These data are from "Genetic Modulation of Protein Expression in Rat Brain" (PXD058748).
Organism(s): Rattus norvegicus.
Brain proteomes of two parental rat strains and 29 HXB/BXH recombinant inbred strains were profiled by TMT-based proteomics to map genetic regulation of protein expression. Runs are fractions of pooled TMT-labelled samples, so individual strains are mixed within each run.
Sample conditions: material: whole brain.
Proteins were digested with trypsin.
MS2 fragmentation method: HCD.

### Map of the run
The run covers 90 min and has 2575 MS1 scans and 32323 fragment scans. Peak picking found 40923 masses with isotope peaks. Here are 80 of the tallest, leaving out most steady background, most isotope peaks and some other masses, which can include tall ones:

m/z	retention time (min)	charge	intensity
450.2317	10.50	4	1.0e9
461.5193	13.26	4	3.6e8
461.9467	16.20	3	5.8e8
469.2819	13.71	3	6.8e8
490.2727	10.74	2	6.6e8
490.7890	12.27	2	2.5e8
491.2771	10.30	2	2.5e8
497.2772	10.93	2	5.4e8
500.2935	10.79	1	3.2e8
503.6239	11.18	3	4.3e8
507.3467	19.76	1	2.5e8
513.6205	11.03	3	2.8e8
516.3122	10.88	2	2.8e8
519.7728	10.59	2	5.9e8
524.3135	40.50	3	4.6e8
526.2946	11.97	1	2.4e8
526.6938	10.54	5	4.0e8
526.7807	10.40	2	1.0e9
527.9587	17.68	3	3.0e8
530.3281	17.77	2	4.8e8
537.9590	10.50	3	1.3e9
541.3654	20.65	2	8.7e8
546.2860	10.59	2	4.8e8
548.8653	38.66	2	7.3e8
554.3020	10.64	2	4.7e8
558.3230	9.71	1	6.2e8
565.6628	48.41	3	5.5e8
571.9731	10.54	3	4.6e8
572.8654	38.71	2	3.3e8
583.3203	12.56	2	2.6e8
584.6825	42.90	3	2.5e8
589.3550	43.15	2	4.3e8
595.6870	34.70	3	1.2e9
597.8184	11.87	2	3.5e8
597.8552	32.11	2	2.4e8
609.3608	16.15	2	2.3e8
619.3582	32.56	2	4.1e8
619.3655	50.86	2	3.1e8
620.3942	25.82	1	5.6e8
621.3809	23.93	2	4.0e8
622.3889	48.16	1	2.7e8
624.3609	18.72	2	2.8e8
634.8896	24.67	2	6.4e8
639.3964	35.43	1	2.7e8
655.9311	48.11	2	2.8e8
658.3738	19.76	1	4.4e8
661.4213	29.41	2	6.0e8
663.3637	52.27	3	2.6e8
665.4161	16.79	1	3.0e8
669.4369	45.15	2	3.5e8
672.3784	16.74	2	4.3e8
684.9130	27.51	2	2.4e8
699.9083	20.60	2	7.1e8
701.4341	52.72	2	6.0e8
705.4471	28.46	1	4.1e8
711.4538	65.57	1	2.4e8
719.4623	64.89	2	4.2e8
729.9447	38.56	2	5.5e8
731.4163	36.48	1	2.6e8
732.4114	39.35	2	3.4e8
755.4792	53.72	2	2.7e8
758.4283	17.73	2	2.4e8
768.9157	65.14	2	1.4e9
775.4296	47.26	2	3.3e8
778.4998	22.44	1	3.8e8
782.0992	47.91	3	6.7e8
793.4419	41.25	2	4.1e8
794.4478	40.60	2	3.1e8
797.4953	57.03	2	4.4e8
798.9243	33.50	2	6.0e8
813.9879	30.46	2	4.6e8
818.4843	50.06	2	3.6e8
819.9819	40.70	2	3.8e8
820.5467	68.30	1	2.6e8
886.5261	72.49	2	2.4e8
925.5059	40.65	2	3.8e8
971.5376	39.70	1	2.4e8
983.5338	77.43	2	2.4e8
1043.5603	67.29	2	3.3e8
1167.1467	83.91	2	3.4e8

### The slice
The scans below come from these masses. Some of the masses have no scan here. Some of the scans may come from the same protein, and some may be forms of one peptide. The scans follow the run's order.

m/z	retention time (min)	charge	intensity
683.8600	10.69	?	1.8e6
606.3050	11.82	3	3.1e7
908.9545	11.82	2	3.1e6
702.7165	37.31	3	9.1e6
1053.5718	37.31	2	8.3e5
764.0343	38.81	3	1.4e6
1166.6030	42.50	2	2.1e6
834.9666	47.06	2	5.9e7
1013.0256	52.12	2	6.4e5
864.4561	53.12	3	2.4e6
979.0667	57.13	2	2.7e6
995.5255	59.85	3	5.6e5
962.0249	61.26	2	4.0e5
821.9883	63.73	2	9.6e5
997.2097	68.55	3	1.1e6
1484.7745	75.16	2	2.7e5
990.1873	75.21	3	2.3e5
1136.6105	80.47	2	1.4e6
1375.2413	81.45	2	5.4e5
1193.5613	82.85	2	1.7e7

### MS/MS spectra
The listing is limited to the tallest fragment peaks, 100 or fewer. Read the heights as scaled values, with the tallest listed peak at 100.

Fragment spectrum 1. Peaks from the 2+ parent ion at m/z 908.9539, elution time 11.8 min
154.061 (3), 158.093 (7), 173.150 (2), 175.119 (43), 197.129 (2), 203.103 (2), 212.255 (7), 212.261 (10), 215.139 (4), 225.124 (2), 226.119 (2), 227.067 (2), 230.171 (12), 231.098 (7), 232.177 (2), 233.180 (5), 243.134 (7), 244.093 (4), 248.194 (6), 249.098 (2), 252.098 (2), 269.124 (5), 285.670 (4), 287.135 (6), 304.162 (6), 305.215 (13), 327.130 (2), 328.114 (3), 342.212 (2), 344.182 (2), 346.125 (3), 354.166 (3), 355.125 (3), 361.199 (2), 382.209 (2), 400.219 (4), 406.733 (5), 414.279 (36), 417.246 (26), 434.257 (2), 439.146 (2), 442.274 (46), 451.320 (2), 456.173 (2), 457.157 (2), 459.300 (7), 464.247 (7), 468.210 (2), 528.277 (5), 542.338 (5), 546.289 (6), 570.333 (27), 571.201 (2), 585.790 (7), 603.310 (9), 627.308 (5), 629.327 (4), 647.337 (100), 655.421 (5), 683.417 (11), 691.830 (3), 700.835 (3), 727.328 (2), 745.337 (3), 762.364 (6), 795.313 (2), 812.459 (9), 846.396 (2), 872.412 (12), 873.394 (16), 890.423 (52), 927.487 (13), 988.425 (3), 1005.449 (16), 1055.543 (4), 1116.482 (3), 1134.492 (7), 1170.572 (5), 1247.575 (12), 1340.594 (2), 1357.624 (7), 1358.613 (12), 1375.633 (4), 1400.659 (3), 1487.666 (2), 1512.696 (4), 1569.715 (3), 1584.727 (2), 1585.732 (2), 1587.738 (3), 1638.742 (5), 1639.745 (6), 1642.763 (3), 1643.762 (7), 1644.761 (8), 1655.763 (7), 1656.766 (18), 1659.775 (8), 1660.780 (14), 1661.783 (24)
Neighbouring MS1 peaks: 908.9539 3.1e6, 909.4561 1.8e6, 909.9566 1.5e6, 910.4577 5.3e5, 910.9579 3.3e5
Peak identities:
y1 +R	175.119
y2 +E	304.162
y3 +I	417.246
y4 +E	546.289
y5 +T	647.337
y6 +D	762.364
y7 +Q	890.423
y8 +D	1005.449
y9 +E	1134.492
y10 +L	1247.575
y11 +Q	1375.633
b1 +[TMTpro]-H	442.274
b2 +Q	570.333
b3 +L	683.417
b4 +E	812.459
b5 +D	927.487
b6 +Q	1055.543
b6++	528.277
b7 +D	1170.572
b7++	585.790
b9 +TE	1400.659
b9++	700.835
y1-NH3	158.093
y2-NH3	287.135
y3-NH3	400.219
y5-H2O	629.327
y6-NH3	745.337
y7-H2O	872.412
y7-NH3	873.394
y8-NH3	988.425
y9-H2O	1116.482
y11-H2O	1357.624
y11-NH3	1358.613
b8-H2O++	627.308
b9-H2O++	691.830
a1	414.279
a2	542.338
a3	655.421
internal TE-CO	203.103
internal LE-CO	215.139
internal LE-H2O	225.124
internal TE	231.098
internal LE	243.134
internal DQ	244.093
internal DTE-H2O	328.114
internal TEI	344.182
internal DTE	346.125
cleaved tag	305.215
Plausible peptides:
  [TMTpro]-HQLEDQDTEIER (confidence 99%)
Protein: Ras-specific guanine nucleotide-releasing factor 2 (Rasgrf2, Q99JE4)

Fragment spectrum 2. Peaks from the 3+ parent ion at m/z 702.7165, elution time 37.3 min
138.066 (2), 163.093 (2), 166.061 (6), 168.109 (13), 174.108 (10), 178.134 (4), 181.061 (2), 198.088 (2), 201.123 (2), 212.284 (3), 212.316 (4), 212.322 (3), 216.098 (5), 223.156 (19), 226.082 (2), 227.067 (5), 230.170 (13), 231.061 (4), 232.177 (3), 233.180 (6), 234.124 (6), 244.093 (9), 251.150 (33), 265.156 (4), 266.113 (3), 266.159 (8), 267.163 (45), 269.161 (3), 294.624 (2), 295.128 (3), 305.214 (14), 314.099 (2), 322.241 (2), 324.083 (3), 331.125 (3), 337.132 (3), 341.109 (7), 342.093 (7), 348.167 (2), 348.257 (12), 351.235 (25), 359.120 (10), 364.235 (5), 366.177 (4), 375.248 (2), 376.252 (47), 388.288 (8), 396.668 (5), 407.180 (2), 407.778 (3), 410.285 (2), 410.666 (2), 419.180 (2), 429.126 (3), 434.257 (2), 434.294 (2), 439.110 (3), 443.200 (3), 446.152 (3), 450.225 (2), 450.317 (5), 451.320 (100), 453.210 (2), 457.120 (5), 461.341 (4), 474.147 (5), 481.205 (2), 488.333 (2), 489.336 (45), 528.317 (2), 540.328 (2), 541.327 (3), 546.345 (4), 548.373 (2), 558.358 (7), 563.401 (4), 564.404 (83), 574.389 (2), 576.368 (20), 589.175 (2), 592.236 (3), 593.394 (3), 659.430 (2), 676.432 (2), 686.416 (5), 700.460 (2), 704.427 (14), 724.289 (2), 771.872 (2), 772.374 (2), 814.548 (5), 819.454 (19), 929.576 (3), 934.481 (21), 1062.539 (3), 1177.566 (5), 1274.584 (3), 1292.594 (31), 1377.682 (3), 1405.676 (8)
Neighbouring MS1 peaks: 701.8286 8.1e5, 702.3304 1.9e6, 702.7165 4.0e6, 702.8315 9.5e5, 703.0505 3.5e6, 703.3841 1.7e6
Peak identities:
y1 +K[TMTpro]	451.320
y2 +L	564.404
y3++ +H	351.235
y4 +I	814.548
y4++	407.778
y5 +D	929.576
b1 +[TMTpro]-A	376.252
b2 +L	489.336
b3 +S	576.368
b4 +Q	704.427
b5 +D	819.454
b6 +D	934.481
b7 +Q	1062.539
b8 +D	1177.566
b9 +D	1292.594
b10 +I	1405.676
b11++ +H	771.872
y1-NH3	434.294
b3-H2O	558.358
b4-H2O	686.416
b9-H2O	1274.584
a1	348.257
a2	461.341
a3	548.373
a4	676.432
a10	1377.682
internal SQ-H2O	198.088
internal LS	201.123
internal SQ	216.098
internal IH-CO	223.156
internal DD	231.061
internal QD	244.093
internal IH	251.150
internal SQD	331.125
internal QDD	359.120
internal IHL	364.235
internal DIH	366.177
internal SQDD	446.152
internal DDQD	474.147
internal DDIH	481.205
cleaved tag	305.214
b11++ M+1	772.374
Plausible peptides:
  [TMTpro]-ALSQDDQDDIHLK[TMTpro] (confidence 99%)
Protein: Ras-specific guanine nucleotide-releasing factor 2 (Rasgrf2, Q99JE4)

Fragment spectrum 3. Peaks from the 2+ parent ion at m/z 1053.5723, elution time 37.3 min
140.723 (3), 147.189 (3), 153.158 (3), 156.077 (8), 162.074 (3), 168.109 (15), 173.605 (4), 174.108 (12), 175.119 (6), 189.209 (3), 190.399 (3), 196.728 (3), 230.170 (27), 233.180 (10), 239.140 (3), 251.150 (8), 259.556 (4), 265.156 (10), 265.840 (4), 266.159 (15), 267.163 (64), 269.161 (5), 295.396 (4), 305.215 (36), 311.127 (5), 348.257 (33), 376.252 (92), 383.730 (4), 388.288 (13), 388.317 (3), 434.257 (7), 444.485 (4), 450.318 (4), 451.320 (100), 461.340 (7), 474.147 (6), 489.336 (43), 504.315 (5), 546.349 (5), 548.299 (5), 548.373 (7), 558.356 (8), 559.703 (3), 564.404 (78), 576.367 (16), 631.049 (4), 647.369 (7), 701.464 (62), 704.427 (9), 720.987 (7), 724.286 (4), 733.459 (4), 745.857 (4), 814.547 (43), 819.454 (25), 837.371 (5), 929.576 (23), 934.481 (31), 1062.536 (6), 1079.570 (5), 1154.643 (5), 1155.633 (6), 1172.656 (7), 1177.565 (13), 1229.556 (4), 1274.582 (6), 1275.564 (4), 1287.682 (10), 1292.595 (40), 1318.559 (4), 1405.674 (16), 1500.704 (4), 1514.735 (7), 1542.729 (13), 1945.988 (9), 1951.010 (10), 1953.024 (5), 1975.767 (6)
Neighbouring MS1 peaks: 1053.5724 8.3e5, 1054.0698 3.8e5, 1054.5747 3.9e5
The same neutral mass as scan 2, in a different charge state and at about the same time. Recurring here: that scan's b7, b8, b9, b10, y1, y2, y4 and y5.
Peak identities:
y1 +K[TMTpro]	451.320
y2 +L	564.404
y3 +H	701.464
y4 +I	814.547
y5 +D	929.576
y7 +QD	1172.656
y8 +D	1287.682
b1 +[TMTpro]-A	376.252
b2 +L	489.336
b3 +S	576.367
b4 +Q	704.427
b5 +D	819.454
b6 +D	934.481
b7 +Q	1062.536
b8 +D	1177.565
b9 +D	1292.595
b10 +I	1405.674
b11 +H	1542.729
y7-H2O	1154.643
y7-NH3	1155.633
b3-H2O	558.356
b9-H2O	1274.582
b9-NH3	1275.564
a1	348.257
a2	461.340
a3	548.373
a11	1514.735
internal IH	251.150
internal DDQD	474.147
cleaved tag	305.215
Plausible peptides:
  [TMTpro]-ALSQDDQDDIHLK[TMTpro] (confidence 99%)
Protein: Ras-specific guanine nucleotide-releasing factor 2 (Rasgrf2, Q99JE4)

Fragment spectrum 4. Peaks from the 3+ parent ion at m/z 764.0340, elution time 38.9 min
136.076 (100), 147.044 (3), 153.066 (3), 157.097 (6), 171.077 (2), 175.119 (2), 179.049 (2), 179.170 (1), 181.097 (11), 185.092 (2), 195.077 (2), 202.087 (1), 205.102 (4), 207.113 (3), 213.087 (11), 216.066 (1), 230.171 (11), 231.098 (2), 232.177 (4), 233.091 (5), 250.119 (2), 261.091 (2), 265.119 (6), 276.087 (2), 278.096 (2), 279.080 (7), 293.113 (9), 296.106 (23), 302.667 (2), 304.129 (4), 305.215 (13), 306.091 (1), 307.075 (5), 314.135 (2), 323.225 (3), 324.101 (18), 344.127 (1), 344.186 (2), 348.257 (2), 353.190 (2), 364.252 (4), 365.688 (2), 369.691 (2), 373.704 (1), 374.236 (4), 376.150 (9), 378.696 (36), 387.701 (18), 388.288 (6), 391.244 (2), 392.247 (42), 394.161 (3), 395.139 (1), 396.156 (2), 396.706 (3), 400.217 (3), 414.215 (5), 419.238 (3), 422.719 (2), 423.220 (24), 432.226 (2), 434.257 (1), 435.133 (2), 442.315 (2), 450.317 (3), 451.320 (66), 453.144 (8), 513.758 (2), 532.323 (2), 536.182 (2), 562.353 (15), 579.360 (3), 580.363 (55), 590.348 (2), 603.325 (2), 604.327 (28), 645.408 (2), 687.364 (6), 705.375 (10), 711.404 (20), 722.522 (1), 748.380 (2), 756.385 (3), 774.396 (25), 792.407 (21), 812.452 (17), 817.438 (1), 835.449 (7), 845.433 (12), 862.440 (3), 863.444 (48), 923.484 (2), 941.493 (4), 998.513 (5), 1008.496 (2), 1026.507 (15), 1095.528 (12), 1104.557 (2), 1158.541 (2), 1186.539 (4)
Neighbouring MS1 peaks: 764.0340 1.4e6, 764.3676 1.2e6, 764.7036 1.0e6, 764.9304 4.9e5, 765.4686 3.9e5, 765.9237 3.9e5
Peak identities:
y1 +K[TMTpro]	451.320
y2 +E	580.363
y3 +M	711.404
y4 +T	812.452
y5 +E	941.493
y6 +Y	1104.557
b1 +[TMTpro]-S	392.247
b3 +PD	604.327
b4 +T	705.375
b5 +S	792.407
b6 +A	863.444
b7 +Y	1026.507
b8 +C[Carbamidomethyl]	1186.539
y2-H2O	562.353
y5-H2O	923.484
b4-H2O	687.364
b5-H2O	774.396
b6-H2O	845.433
b7-H2O	1008.496
a1	364.252
a6	835.449
a7	998.513
a8	1158.541
internal PD-CO	185.092
internal PD	213.087
internal ET	231.098
internal ME	261.091
internal YE-CO	265.119
internal YE	293.113
internal YC[Carbamidomethyl]-CO	296.106
internal PDT	314.135
internal YC[Carbamidomethyl]	324.101
internal YET-H2O	376.150
internal YET	394.161
internal AYC[Carbamidomethyl]	395.139
internal C[Carbamidomethyl]YE-H2O	435.133
internal C[Carbamidomethyl]YE	453.144
Y immonium	136.076
cleaved tag	305.215
Plausible peptides:
  [TMTpro]-SPDTSAYC[Carbamidomethyl]YETMEK[TMTpro] (confidence 99%)
Protein: Microtubule-associated protein 1B (Map1b, P15205)

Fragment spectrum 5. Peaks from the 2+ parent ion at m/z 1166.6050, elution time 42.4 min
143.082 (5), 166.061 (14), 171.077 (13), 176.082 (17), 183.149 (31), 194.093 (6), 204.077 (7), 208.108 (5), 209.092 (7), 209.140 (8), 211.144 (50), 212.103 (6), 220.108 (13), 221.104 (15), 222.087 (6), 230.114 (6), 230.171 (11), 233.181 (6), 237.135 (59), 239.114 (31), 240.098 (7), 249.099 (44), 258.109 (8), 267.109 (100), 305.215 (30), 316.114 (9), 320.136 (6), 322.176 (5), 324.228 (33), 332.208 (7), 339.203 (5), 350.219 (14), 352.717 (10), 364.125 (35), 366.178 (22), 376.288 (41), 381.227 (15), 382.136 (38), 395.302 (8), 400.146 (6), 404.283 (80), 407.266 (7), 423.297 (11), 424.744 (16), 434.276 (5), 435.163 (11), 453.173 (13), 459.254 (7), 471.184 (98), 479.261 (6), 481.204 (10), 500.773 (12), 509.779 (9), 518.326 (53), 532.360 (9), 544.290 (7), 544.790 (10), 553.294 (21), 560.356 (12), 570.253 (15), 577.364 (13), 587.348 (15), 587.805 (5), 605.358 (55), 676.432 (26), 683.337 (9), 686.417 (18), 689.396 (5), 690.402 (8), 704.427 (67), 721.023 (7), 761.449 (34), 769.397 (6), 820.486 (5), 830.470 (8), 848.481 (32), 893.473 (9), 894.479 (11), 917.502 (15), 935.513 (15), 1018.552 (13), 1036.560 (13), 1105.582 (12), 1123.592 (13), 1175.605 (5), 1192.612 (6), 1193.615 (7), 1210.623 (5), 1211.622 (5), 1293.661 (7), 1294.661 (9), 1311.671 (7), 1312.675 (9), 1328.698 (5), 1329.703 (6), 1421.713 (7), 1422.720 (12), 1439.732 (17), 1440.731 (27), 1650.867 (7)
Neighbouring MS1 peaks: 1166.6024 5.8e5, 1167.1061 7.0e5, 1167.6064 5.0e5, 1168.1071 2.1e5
Peak identities:
y4	471.184
y5 +V	570.253
y6 +L	683.337
y8 +PL	893.473
b1 +[TMTpro]-V	404.283
b2 +N	518.326
b3 +S	605.358
b4 +V	704.427
b5 +G	761.449
b6 +S	848.481
b7 +S	935.513
b8 +T	1036.560
b9 +S	1123.592
b10 +S	1210.623
b11 +T	1311.671
b12 +Q	1439.732
y3-H2O	316.114
y4-H2O	453.173
b3-H2O	587.348
b4-H2O	686.417
b6-H2O	830.470
b7-H2O	917.502
b8-H2O	1018.552
b9-H2O	1105.582
b10-H2O	1192.612
b11-H2O	1293.661
b12-H2O	1421.713
a1	376.288
a3	577.364
a4	676.432
a6	820.486
internal PL-CO	183.149
internal VH-CO	209.140
internal PL	211.144
internal TQ-H2O	212.103
internal TQ	230.114
internal VH	237.135
internal HE-CO	239.114
internal HE-H2O	249.099
internal HE	267.109
internal PLL	324.228
internal QPL	339.203
internal LVH	350.219
internal HED-H2O	364.125
internal VHE	366.178
internal HED	382.136
internal PLLV	423.297
internal LVHE	479.261
internal VHED	481.204
internal PLLVH	560.356
internal PLLVHE	689.396
cleaved tag	305.215
b10-H2O M+1	1193.615
b10 M+1	1211.622
b11-H2O M+1	1294.661
b11 M+1	1312.675
b12-H2O M+1	1422.720
b12 M+1	1440.731
Plausible peptides:
  [TMTpro]-VNSVGSSTSSTQPLLVHEDA (confidence 99%)
Protein: Mast/stem cell growth factor receptor (Kit, Q63116)

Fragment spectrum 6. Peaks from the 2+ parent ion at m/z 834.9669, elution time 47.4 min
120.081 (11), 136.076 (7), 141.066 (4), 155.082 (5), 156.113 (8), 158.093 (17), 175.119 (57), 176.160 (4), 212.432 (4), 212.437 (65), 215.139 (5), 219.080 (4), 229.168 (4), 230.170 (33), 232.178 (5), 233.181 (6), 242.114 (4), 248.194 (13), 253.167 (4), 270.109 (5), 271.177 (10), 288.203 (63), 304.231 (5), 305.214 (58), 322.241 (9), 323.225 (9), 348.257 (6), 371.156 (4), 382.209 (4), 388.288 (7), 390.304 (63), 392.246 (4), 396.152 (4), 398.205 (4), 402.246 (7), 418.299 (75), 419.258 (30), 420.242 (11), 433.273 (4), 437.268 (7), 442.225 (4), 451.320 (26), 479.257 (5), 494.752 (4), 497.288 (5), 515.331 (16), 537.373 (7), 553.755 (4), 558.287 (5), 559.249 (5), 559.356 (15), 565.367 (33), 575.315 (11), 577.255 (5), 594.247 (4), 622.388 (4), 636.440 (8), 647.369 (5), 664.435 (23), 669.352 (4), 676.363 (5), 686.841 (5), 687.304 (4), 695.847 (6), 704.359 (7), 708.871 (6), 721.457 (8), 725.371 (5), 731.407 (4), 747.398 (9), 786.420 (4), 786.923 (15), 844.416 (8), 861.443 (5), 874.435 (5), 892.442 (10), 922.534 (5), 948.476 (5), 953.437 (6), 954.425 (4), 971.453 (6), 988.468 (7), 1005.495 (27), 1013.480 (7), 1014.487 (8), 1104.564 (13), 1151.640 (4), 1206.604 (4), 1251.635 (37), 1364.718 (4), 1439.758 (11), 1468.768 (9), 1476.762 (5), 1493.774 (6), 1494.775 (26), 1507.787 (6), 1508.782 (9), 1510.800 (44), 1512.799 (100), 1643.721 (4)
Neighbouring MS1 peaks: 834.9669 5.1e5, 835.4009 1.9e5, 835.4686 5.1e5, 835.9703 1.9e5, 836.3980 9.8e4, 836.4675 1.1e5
Peak identities:
y1 +R	175.119
y2 +L	288.203
y5 +GTE	575.315
y6 +T	676.363
y7 +A	747.398
y8 +N	861.443
y9 +S	948.476
y10 +G	1005.495
y11 +V	1104.564
y12 +F	1251.635
b1 +[TMTpro]-I	418.299
b2 +F	565.367
b3 +V	664.435
b4 +G	721.457
b6 +SN	922.534
b9 +ATG	1151.640
y1-NH3	158.093
y2-NH3	271.177
y5-NH3	558.287
y8-NH3	844.416
y10-NH3	988.468
a1	390.304
a2	537.373
a3	636.440
F immonium	120.081
cleaved tag	305.214
Plausible peptides:
  [TMTpro]-IFVGSNATGTELR (confidence 99%)
Protein: Synaptotagmin-2 (Syt2, P29101)

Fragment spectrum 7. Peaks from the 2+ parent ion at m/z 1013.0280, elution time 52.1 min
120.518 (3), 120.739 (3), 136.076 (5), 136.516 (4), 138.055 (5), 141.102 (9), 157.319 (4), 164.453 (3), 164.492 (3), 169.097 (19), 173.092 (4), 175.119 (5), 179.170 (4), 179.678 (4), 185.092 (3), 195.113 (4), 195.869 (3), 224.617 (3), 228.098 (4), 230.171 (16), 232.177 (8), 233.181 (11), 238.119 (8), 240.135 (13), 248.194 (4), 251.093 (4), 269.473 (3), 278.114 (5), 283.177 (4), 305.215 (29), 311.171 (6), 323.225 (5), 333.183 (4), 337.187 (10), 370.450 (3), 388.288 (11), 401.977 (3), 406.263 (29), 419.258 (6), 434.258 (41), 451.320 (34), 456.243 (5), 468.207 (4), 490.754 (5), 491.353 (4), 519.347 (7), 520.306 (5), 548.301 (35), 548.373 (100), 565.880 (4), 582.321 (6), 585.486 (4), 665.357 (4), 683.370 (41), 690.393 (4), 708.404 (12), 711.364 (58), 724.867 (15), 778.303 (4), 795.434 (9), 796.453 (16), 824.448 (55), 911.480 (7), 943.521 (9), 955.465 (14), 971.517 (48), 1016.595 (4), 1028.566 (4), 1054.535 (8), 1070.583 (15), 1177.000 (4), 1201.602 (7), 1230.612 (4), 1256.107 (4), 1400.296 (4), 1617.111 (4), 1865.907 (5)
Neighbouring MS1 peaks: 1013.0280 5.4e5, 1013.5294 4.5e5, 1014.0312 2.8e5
Peak identities:
y1 +K[TMTpro]	451.320
y2 +P	548.373
y3 +C[Carbamidomethyl]	708.404
y4 +S	795.434
y5 +C[Carbamidomethyl]	955.465
y6 +V	1054.535
y7 +F	1201.602
b1 +[TMTpro]-E	434.258
b2 +N	548.301
b3 +Y	711.364
b4 +L	824.448
b5 +F	971.517
b6 +V	1070.583
b7 +C[Carbamidomethyl]	1230.612
y3-H2O	690.393
a1	406.263
a2	520.306
a3	683.370
a4	796.453
a5	943.521
internal NY	278.114
Y immonium	136.076
cleaved tag	305.215
Plausible peptides:
  [TMTpro]-ENYLFVC[Carbamidomethyl]SC[Carbamidomethyl]PK[TMTpro] (confidence 99%)
Protein: Protein-lysine N-trimethyltransferase SMYD5 (Smyd5, D3ZII8)

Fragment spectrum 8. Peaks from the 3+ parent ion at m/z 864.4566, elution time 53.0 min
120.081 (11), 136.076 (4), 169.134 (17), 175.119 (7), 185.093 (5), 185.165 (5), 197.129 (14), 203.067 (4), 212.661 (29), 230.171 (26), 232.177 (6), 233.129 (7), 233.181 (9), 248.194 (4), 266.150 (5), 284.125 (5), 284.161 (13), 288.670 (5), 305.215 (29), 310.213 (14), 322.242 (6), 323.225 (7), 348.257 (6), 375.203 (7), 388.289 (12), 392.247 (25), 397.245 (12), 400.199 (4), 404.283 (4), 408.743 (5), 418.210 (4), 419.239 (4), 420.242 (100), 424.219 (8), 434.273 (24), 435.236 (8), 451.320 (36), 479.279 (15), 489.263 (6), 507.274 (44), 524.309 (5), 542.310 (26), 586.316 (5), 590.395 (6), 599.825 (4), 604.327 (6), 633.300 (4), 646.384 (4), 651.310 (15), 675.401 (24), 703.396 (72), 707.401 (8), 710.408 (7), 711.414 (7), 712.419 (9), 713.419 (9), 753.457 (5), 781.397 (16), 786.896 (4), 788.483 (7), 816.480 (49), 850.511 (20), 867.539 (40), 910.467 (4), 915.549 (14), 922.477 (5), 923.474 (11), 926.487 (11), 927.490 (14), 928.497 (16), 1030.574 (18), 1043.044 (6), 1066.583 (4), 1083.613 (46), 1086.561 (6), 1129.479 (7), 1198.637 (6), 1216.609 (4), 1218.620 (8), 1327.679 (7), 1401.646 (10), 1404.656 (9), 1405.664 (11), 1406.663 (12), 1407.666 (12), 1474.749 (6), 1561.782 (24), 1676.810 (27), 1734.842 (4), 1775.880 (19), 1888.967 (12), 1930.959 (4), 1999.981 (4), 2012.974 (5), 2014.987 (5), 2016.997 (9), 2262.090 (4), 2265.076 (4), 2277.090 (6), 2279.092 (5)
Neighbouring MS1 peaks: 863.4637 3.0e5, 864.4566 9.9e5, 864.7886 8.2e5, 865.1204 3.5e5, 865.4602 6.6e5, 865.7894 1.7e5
Peak identities:
y1 +K[TMTpro]	451.320
y4 +PYR	867.539
y4++	434.273
y6 +SE	1083.613
y6++	542.310
y7 +D	1198.637
y7++	599.825
y8 +E	1327.679
y9 +F	1474.749
y10 +S	1561.782
y10++	781.397
y11 +D	1676.810
y12 +V	1775.880
y13 +L	1888.967
y15++ +PV	1043.044
y16++ +S	1086.561
b1 +[TMTpro]-D	420.242
b2 +S	507.274
b3 +P	604.327
b4 +V	703.396
b5 +L	816.480
b6 +V	915.549
b7 +D	1030.574
y2-NH3	590.395
y3-NH3	753.457
y4-NH3	850.511
y6-NH3	1066.583
b2-H2O	489.263
b3-H2O	586.316
a1	392.247
a2	479.279
a4	675.401
a5	788.483
internal PV-CO	169.134
internal SP	185.093
internal PV	197.129
internal DS	203.067
internal SPV-H2O	266.150
internal SPV	284.161
internal PVL	310.213
internal SPVL	397.245
internal PVLVD	524.309
F immonium	120.081
Y immonium	136.076
cleaved tag	305.215
Plausible peptides:
  [TMTpro]-DSPVLVDSFEDSEPYRK[TMTpro] (confidence 99%)
Protein: Histidine-rich glycoprotein (Hrg, Q99PS8)

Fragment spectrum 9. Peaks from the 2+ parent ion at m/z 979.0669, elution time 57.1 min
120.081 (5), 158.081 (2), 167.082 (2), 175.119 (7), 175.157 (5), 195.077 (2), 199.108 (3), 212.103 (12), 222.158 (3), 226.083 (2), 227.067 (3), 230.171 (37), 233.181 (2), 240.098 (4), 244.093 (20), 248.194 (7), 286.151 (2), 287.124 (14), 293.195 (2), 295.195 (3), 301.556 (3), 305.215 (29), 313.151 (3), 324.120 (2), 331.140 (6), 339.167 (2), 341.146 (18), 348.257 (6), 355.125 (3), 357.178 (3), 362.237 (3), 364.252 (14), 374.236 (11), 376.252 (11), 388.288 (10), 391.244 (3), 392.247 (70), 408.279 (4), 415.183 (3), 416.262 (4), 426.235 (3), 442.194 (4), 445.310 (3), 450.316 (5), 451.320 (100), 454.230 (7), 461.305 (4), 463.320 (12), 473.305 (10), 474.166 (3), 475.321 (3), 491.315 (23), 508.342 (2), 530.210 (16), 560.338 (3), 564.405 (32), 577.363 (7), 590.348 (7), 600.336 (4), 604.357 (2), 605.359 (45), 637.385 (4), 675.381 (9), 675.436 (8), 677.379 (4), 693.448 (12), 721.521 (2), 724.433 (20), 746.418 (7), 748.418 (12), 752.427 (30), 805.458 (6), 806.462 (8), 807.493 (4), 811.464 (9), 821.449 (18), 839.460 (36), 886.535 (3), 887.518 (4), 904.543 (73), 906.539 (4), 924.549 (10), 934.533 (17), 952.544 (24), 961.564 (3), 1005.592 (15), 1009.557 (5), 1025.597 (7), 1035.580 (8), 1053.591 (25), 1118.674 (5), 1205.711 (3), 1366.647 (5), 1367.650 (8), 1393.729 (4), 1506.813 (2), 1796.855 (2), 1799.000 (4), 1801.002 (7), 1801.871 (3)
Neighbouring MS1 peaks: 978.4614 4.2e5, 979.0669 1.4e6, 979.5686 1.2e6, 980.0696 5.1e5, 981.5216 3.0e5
Peak identities:
y1 +K[TMTpro]	451.320
y2 +I	564.405
y3 +E	693.448
y4 +N	807.493
y5 +P	904.543
y6 +T	1005.592
y7 +L	1118.674
y8 +S	1205.711
b1 +[TMTpro]-S	392.247
b2 +V	491.315
b3 +N	605.359
b4 +F	752.427
b5 +S	839.460
b6 +L	952.544
b7 +T	1053.591
b10 +PNE	1393.729
b11 +I	1506.813
y3-H2O	675.436
y5-H2O	886.535
y5-NH3	887.518
b2-H2O	473.305
b5-H2O	821.449
b6-H2O	934.533
b7-H2O	1035.580
a1	364.252
a2	463.320
a3	577.363
a4	724.433
a5	811.464
a6	924.549
a7	1025.597
internal TP	199.108
internal PN	212.103
internal NE-H2O	226.083
internal NE	244.093
internal TPN	313.151
internal NEI-H2O	339.167
internal PNE	341.146
internal NEI	357.178
internal LTPN	426.235
internal TPNE	442.194
internal PNEI	454.230
F immonium	120.081
cleaved tag	305.215
Plausible peptides:
  [TMTpro]-SVNFSLTPNEIK[TMTpro] (confidence 99%)
Protein: Microtubule-associated protein 1B (Map1b, P15205)

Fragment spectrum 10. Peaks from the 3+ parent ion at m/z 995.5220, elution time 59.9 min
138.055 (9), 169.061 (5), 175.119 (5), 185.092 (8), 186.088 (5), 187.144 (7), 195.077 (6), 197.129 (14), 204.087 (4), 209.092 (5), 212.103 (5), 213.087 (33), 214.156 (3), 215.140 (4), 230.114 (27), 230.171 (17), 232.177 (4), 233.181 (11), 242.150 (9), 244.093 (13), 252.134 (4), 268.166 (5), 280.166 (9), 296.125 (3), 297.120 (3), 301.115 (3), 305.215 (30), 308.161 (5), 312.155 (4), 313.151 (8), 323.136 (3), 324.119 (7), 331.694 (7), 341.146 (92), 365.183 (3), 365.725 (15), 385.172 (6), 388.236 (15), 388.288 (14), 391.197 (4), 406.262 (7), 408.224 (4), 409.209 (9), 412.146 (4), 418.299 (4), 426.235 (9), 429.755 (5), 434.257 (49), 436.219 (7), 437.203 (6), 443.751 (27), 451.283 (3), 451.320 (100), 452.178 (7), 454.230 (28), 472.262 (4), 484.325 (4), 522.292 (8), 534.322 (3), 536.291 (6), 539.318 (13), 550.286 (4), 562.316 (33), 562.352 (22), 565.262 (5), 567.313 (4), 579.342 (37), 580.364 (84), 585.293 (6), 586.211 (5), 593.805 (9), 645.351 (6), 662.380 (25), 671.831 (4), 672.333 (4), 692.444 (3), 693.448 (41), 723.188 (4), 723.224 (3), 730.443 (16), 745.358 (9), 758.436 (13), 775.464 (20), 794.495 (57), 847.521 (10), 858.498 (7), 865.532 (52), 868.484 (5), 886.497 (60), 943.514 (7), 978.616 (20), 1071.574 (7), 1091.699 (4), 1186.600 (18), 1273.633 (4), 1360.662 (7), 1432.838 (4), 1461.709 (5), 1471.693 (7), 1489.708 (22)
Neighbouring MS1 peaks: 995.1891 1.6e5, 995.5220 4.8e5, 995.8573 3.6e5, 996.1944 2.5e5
Peak identities:
y1 +K[TMTpro]	451.320
y2 +E	580.364
y3 +L	693.448
y4 +T	794.495
y5 +A	865.532
y6 +L	978.616
y7 +L	1091.699
b1 +[TMTpro]-E	434.257
b2 +Q	562.316
y2-H2O	562.352
y5-H2O	847.521
b3-CH4SO	645.351
b4-CH4SO	758.436
b5-CH4SO	886.497
b6-CH4SO	943.514
b7-CH4SO	1071.574
b8-CH4SO	1186.600
b9-CH4SO	1273.633
b10-CH4SO	1360.662
b11-CH4SO	1489.708
a1	406.262
a2	534.322
internal GQD	301.115
internal PDQ	341.146
internal PDQL	454.230
internal PDQLL	567.313
cleaved tag	305.215
Plausible peptides:
  [TMTpro]-EQM[Oxidation]IQGQDSSEPDQLLATLEK[TMTpro] (confidence 90%)
Protein: Protein phosphatase 6, regulatory subunit 1 (Ppp6r1, A0ABK0LTU6)

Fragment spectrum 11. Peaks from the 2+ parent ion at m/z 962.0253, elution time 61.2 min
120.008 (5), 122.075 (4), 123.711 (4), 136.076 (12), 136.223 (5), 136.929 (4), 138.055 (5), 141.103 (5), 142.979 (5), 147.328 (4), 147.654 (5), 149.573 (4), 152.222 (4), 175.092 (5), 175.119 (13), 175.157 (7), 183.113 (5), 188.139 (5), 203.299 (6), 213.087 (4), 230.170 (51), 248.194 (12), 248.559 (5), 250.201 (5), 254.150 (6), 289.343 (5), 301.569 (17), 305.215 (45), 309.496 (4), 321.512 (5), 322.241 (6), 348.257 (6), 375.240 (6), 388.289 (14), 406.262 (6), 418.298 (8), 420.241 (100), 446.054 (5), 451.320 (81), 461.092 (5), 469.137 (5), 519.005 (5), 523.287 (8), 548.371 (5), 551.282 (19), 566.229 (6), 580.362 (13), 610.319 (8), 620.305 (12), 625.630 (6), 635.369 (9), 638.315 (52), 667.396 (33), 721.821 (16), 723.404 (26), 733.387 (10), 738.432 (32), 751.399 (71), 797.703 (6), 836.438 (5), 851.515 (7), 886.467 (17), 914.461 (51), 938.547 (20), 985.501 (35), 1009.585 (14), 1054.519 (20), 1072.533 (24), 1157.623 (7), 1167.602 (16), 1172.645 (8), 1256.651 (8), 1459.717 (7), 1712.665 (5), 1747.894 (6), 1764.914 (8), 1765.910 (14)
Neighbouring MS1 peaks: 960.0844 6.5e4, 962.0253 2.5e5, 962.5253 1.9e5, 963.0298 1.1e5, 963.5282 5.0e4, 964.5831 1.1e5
Peak identities:
y1 +K[TMTpro]	451.320
y2 +E	580.362
y3 +S	667.396
y4 +A	738.432
y5 +L	851.515
y6 +S	938.547
y7 +A	1009.585
y8 +Y	1172.645
b1 +[TMTpro]-D	420.241
b2 +M	551.282
b3 +S	638.315
b4 +L	751.399
b5 +Y	914.461
b6 +A	985.501
b7 +S	1072.533
b9 +LA	1256.651
b3-H2O	620.305
b4-H2O	733.387
b7-H2O	1054.519
b8-H2O	1167.602
a2	523.287
a3	610.319
a4	723.404
a5	886.467
Y immonium	136.076
cleaved tag	305.215
Plausible peptides:
  [TMTpro]-DMSLYASLASEK[TMTpro] (confidence 99%)
Protein: Microtubule-associated protein 1B (Map1b, P15205)

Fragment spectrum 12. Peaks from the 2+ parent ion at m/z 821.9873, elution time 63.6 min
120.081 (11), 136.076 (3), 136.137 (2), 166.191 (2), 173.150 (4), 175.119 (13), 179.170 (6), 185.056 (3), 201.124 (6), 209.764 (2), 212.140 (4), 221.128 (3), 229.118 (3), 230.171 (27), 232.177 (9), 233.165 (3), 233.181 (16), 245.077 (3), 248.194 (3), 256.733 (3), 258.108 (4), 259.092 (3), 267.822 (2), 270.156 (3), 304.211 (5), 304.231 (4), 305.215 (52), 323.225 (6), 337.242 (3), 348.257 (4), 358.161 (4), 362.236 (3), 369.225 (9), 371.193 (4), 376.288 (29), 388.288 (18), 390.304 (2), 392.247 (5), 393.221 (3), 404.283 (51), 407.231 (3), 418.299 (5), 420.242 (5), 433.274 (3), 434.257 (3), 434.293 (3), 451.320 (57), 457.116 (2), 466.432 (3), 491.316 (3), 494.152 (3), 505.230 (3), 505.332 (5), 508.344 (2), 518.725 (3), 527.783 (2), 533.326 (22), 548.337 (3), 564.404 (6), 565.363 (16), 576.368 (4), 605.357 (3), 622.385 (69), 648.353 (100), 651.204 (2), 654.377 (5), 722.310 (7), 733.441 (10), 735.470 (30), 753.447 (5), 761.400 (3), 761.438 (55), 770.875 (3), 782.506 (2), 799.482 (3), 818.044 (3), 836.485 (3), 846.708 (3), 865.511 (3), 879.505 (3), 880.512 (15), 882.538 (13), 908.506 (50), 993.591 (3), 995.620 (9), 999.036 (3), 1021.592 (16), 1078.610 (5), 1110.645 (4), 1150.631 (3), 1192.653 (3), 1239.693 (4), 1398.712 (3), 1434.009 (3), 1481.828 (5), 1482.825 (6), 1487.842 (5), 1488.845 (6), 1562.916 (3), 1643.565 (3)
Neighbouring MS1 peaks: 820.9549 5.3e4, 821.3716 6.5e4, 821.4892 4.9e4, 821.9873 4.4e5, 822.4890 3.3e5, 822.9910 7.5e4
Peak identities:
y1 +K[TMTpro]	451.320
y2 +N	565.363
y3 +G	622.385
y4 +I	735.470
y5 +F	882.538
y6 +L	995.620
y7 +D	1110.645
y8 +E	1239.693
b1 +[TMTpro]-V	404.283
b2 +E	533.326
b3 +D	648.353
b4 +L	761.438
b5 +F	908.506
b6 +I	1021.592
b7 +G	1078.610
b8 +N	1192.653
y1-NH3	434.293
y2-NH3	548.337
y3-NH3	605.357
y5-NH3	865.511
a1	376.288
a2	505.332
a4	733.441
a5	880.512
a6	993.591
internal DL-CO	201.124
internal DL	229.118
internal ED	245.077
internal EDL	358.161
internal EDLF	505.230
F immonium	120.081
cleaved tag	305.215
Plausible peptides:
  [TMTpro]-VEDLFIGNK[TMTpro] (confidence 99%)
Protein: Nucleoside diphosphate kinase homolog 7 (Nme7, Q9QXL7)

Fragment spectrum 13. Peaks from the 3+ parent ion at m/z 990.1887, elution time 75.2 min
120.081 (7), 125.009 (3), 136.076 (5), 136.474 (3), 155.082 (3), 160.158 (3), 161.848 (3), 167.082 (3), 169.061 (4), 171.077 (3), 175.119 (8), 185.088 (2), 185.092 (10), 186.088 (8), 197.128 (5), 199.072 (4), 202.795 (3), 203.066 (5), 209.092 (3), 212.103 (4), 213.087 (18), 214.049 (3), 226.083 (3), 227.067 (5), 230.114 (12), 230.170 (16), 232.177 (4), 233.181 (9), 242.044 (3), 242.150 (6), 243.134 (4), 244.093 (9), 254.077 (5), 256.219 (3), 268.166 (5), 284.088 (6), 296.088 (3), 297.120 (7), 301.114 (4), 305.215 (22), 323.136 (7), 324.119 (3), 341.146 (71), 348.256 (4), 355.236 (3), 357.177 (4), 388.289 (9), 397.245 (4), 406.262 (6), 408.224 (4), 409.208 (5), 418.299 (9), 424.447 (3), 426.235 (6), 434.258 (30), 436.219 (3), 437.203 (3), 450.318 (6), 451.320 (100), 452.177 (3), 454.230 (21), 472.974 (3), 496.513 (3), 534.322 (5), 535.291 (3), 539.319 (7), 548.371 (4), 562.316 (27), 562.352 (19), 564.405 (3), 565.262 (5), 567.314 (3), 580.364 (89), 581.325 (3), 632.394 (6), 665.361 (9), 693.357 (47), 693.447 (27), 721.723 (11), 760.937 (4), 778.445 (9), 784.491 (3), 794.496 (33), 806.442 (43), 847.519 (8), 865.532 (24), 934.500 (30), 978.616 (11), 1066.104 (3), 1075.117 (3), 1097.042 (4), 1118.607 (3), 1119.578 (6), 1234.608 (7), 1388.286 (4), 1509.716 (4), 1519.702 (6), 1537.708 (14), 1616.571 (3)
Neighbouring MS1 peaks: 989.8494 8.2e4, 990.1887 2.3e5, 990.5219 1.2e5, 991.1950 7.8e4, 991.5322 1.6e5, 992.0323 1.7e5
Relative to scan 10, the neutral mass is about 16.00 Da lighter. Shared peaks include that scan's b1, b2, y1, y2, y3, y4, y5 and y6.
Peak identities:
y1 +K[TMTpro]	451.320
y2 +E	580.364
y3 +L	693.447
y4 +T	794.496
y5 +A	865.532
y6 +L	978.616
b1 +[TMTpro]-E	434.258
b2 +Q	562.316
b3 +M	693.357
b4 +I	806.442
b5 +Q	934.500
b7 +GQ	1119.578
b8 +D	1234.608
b11 +SSE	1537.708
y2-H2O	562.352
y5-H2O	847.519
b11-H2O	1519.702
a1	406.262
a2	534.322
a3	665.361
a4	778.445
a11	1509.716
internal PD-CO	185.092
internal QG	186.088
internal DS	203.066
internal PD	213.087
internal IQ	242.150
internal LE	243.134
internal QD	244.093
internal GQD	301.114
internal PDQ	341.146
internal QLL	355.236
internal DQL	357.177
internal PDQL	454.230
internal PDQLL	567.314
cleaved tag	305.215
Plausible peptides:
  [TMTpro]-EQMIQGQDSSEPDQLLATLEK[TMTpro] (confidence 99%)
Protein: Protein phosphatase 6, regulatory subunit 1 (Ppp6r1, A0ABK0LTU6)

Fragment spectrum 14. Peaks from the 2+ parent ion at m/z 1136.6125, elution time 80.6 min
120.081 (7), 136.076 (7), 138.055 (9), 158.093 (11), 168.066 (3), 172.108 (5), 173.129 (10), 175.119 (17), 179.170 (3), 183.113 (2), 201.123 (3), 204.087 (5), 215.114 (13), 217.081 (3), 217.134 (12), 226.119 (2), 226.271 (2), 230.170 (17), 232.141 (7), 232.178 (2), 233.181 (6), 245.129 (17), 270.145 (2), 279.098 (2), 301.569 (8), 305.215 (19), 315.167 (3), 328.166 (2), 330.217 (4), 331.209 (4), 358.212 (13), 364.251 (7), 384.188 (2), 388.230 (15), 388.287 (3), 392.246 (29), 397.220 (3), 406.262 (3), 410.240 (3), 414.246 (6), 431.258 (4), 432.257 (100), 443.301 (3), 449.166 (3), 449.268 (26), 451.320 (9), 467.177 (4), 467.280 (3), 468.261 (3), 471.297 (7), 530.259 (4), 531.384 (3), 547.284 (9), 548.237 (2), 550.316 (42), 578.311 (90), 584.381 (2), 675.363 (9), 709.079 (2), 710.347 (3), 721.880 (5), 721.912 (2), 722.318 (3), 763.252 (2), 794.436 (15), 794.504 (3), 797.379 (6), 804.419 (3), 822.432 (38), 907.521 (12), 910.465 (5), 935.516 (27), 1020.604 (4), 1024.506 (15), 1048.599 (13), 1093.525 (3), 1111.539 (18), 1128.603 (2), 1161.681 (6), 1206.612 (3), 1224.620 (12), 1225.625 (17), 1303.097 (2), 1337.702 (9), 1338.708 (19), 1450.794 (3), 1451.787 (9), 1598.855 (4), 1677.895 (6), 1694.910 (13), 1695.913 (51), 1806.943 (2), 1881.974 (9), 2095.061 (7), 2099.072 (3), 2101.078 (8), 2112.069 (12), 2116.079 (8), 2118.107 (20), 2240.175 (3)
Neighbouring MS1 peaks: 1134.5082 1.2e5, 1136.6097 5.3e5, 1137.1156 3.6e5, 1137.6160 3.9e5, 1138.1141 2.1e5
Peak identities:
y1 +R	175.119
y2 +G	232.141
y3 +V	331.209
y4 +T	432.257
y5 +D	547.284
y6 +Y	710.347
y7 +S	797.379
y8 +L	910.465
y10 +GG	1024.506
y11 +S	1111.539
y12 +L	1224.620
y13 +I	1337.702
y14 +I	1450.794
y16 +PF	1694.910
b1 +[TMTpro]-S	392.246
b2 +G	449.268
b3 +E	578.311
b4 +P	675.363
b5 +F	822.432
b6 +I	935.516
b7 +I	1048.599
b8 +L	1161.681
y1-NH3	158.093
y2-NH3	215.114
y4-H2O	414.246
y5-NH3	530.259
y11-H2O	1093.525
y12-H2O	1206.612
y16-NH3	1677.895
y17-NH3	1806.943
b2-H2O	431.258
b5-H2O	804.419
a1	364.251
a3	550.316
a5	794.436
a6	907.521
a7	1020.604
internal LS-CO	173.129
internal LS-H2O	183.113
internal LS	201.123
internal DT	217.081
internal PF-CO	217.134
internal PF	245.129
internal YD	279.098
internal LSGG	315.167
internal PFI	358.212
internal SYDT	467.177
internal PFII	471.297
internal PFIIL	584.381
F immonium	120.081
Y immonium	136.076
cleaved tag	305.215
y12 M+1	1225.625
Plausible peptides:
  [TMTpro]-SGEPFIILSGGLSYDTVGR (confidence 99%)
Protein: Syntaxin-binding protein 5 (Stxbp5, Q9WU70)

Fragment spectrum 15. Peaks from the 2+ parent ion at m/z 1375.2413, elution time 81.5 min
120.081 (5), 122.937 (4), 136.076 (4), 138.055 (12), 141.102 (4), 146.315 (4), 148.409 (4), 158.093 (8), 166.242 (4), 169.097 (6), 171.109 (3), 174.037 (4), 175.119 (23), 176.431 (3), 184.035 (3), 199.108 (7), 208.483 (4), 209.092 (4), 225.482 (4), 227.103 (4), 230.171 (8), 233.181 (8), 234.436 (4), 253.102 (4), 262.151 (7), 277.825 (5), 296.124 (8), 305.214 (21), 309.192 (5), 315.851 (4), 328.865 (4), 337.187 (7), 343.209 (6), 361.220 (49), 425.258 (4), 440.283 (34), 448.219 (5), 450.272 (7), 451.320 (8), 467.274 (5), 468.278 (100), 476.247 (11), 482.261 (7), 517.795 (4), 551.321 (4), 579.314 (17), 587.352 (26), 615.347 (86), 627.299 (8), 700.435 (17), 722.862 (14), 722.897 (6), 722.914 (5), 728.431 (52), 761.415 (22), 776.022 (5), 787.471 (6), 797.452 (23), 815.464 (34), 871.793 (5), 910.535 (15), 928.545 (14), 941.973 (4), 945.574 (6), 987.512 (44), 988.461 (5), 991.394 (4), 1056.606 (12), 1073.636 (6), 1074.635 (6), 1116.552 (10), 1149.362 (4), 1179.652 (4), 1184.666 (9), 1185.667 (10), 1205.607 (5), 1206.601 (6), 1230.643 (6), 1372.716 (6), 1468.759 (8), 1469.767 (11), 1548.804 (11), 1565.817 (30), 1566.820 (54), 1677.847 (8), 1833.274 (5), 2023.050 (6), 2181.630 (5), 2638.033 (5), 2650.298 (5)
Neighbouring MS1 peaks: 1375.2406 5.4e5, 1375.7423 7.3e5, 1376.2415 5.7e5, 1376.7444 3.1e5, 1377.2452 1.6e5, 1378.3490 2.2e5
Peak identities:
y1 +R	175.119
y2 +S	262.151
y3 +V	361.220
y4 +D	476.247
y7 +SVV	761.415
y9 +PE	987.512
y10 +E	1116.552
y14	1468.759
y15 +P	1565.817
b1 +[TMTpro]-Y	468.278
b2 +F	615.347
b3 +I	728.431
b4 +S	815.464
b5 +L	928.545
b6 +Q	1056.606
b7 +Q	1184.666
y1-NH3	158.093
y3-H2O	343.209
y15-NH3	1548.804
b4-H2O	797.452
b5-H2O	910.535
a1	440.283
a2	587.352
a3	700.435
a4	787.471
internal PA-CO	141.102
internal PA	169.097
internal EP-CO	199.108
internal EP-H2O	209.092
internal EP	227.103
internal PPAA	337.187
internal PPAAL	450.272
internal PAALE	482.261
internal PPAALE	579.314
internal PESVVD	627.299
F immonium	120.081
Y immonium	136.076
cleaved tag	305.214
b7 M+1	1185.667
y14 M+1	1469.767
y15 M+1	1566.820
Plausible peptides:
  [TMTpro]-YFISLQQPPAALEPESVVDVSR (confidence 99%)
Protein: Ring finger protein 25 (Rnf25, A0ABK0LA20)

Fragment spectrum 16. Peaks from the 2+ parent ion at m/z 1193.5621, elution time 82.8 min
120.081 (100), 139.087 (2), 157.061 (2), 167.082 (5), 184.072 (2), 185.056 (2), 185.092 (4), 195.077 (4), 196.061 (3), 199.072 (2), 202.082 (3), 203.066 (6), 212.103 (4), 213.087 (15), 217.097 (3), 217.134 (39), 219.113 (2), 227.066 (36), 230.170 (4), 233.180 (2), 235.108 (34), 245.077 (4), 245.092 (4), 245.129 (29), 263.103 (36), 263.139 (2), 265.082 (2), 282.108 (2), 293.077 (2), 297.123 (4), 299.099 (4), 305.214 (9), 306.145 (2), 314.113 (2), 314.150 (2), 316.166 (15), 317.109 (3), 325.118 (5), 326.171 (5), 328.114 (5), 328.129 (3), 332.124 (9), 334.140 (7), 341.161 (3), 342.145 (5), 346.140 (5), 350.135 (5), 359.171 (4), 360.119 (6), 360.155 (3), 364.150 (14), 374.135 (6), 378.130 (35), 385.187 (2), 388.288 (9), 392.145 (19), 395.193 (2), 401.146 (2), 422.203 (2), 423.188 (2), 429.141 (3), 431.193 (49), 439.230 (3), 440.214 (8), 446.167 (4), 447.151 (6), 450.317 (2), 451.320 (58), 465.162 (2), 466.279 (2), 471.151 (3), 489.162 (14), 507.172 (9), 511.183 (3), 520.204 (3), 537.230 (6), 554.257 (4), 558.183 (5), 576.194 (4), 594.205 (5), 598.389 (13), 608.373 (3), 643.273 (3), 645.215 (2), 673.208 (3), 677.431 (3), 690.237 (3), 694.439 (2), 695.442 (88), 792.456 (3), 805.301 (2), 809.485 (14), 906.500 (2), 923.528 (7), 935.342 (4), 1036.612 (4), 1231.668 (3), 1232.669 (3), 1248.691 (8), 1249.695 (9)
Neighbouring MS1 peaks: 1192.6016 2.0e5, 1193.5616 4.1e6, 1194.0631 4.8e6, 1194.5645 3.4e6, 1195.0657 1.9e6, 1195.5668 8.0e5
Peak identities:
y1 +K[TMTpro]	451.320
y2 +F	598.389
y3 +P	695.442
y4 +N	809.485
y5 +N	923.528
y6 +L	1036.612
y8 +PD	1248.691
b2 +[Acetyl]-SD	245.077
b3 +F	392.145
b4 +D	507.172
b5 +S	594.205
b7 +NP	805.301
y3-H2O	677.431
y4-NH3	792.456
y5-NH3	906.500
y8-NH3	1231.668
b2-H2O	227.066
b3-H2O	374.135
b4-H2O	489.162
b5-H2O	576.194
b6-H2O	690.237
b8-NH3	935.342
a3	364.150
internal SN-H2O	184.072
internal DS-H2O	185.056
internal DP-CO	185.092
internal SN	202.082
internal DS	203.066
internal NP	212.103
internal DP	213.087
internal PF-CO	217.134
internal FA	219.113
internal DF-CO	235.108
internal PF	245.129
internal DF	263.103
internal DSN-H2O	299.099
internal PFA	316.166
internal DSN	317.109
internal PDL	326.171
internal DPD	328.114
internal FDS-H2O	332.124
internal FAD	334.140
internal FDS	350.135
internal NPF	359.171
internal DFD	378.130
internal PFAD	431.193
internal LNNP	439.230
internal PDLN	440.214
internal DFDS	465.162
internal PDLNN	554.257
internal PFADPD	643.273
F immonium	120.081
cleaved tag	305.214
y8-NH3 M+1	1232.669
y8 M+1	1249.695
Plausible peptides:
  [Acetyl]-SDFDSNPFADPDLNNPFK[TMTpro] (confidence 99%)
Protein: Secretory carrier-associated membrane protein 1 (Scamp1, P56603)

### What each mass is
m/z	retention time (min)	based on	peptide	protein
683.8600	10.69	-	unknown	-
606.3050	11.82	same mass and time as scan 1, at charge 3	[TMTpro]-HQLEDQDTEIER	Rasgrf2
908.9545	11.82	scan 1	[TMTpro]-HQLEDQDTEIER	Rasgrf2
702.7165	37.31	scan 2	[TMTpro]-ALSQDDQDDIHLK[TMTpro]	Rasgrf2
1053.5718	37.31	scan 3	[TMTpro]-ALSQDDQDDIHLK[TMTpro]	Rasgrf2
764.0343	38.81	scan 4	[TMTpro]-SPDTSAYC[Carbamidomethyl]YETMEK[TMTpro]	Map1b
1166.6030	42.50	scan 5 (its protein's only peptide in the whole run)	[TMTpro]-VNSVGSSTSSTQPLLVHEDA	Kit (rests on one peptide)
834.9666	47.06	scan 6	[TMTpro]-IFVGSNATGTELR	Syt2
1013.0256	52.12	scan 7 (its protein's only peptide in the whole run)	[TMTpro]-ENYLFVC[Carbamidomethyl]SC[Carbamidomethyl]PK[TMTpro]	Smyd5 (rests on one peptide)
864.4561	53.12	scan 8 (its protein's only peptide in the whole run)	[TMTpro]-DSPVLVDSFEDSEPYRK[TMTpro]	Hrg (rests on one peptide)
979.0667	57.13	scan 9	[TMTpro]-SVNFSLTPNEIK[TMTpro]	Map1b
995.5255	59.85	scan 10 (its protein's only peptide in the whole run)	[TMTpro]-EQM[Oxidation]IQGQDSSEPDQLLATLEK[TMTpro]	Ppp6r1 (rests on one peptide)
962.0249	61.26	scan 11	[TMTpro]-DMSLYASLASEK[TMTpro]	Map1b
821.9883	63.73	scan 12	[TMTpro]-VEDLFIGNK[TMTpro]	Nme7
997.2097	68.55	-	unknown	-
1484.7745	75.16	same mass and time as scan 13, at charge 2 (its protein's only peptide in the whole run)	[TMTpro]-EQMIQGQDSSEPDQLLATLEK[TMTpro]	Ppp6r1 (rests on one peptide)
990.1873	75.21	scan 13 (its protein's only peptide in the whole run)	[TMTpro]-EQMIQGQDSSEPDQLLATLEK[TMTpro]	Ppp6r1 (rests on one peptide)
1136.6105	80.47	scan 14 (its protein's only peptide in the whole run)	[TMTpro]-SGEPFIILSGGLSYDTVGR	Stxbp5 (rests on one peptide)
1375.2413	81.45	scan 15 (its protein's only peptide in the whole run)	[TMTpro]-YFISLQQPPAALEPESVVDVSR	Rnf25 (rests on one peptide)
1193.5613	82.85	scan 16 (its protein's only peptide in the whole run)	[Acetyl]-SDFDSNPFADPDLNNPFK[TMTpro]	Scamp1 (rests on one peptide)

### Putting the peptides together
- Scans 1, 2 and 3: 2 peptides of Ras-specific guanine nucleotide-releasing factor 2 (Rasgrf2, Q99JE4). These scans cover residues 166-177 and 923-935 of its 1190 residues.
- Scans 4, 9 and 11: 3 peptides of Microtubule-associated protein 1B (Map1b, P15205). These scans cover residues 1268-1279, 1751-1762 and 2027-2040 of its 2461 residues.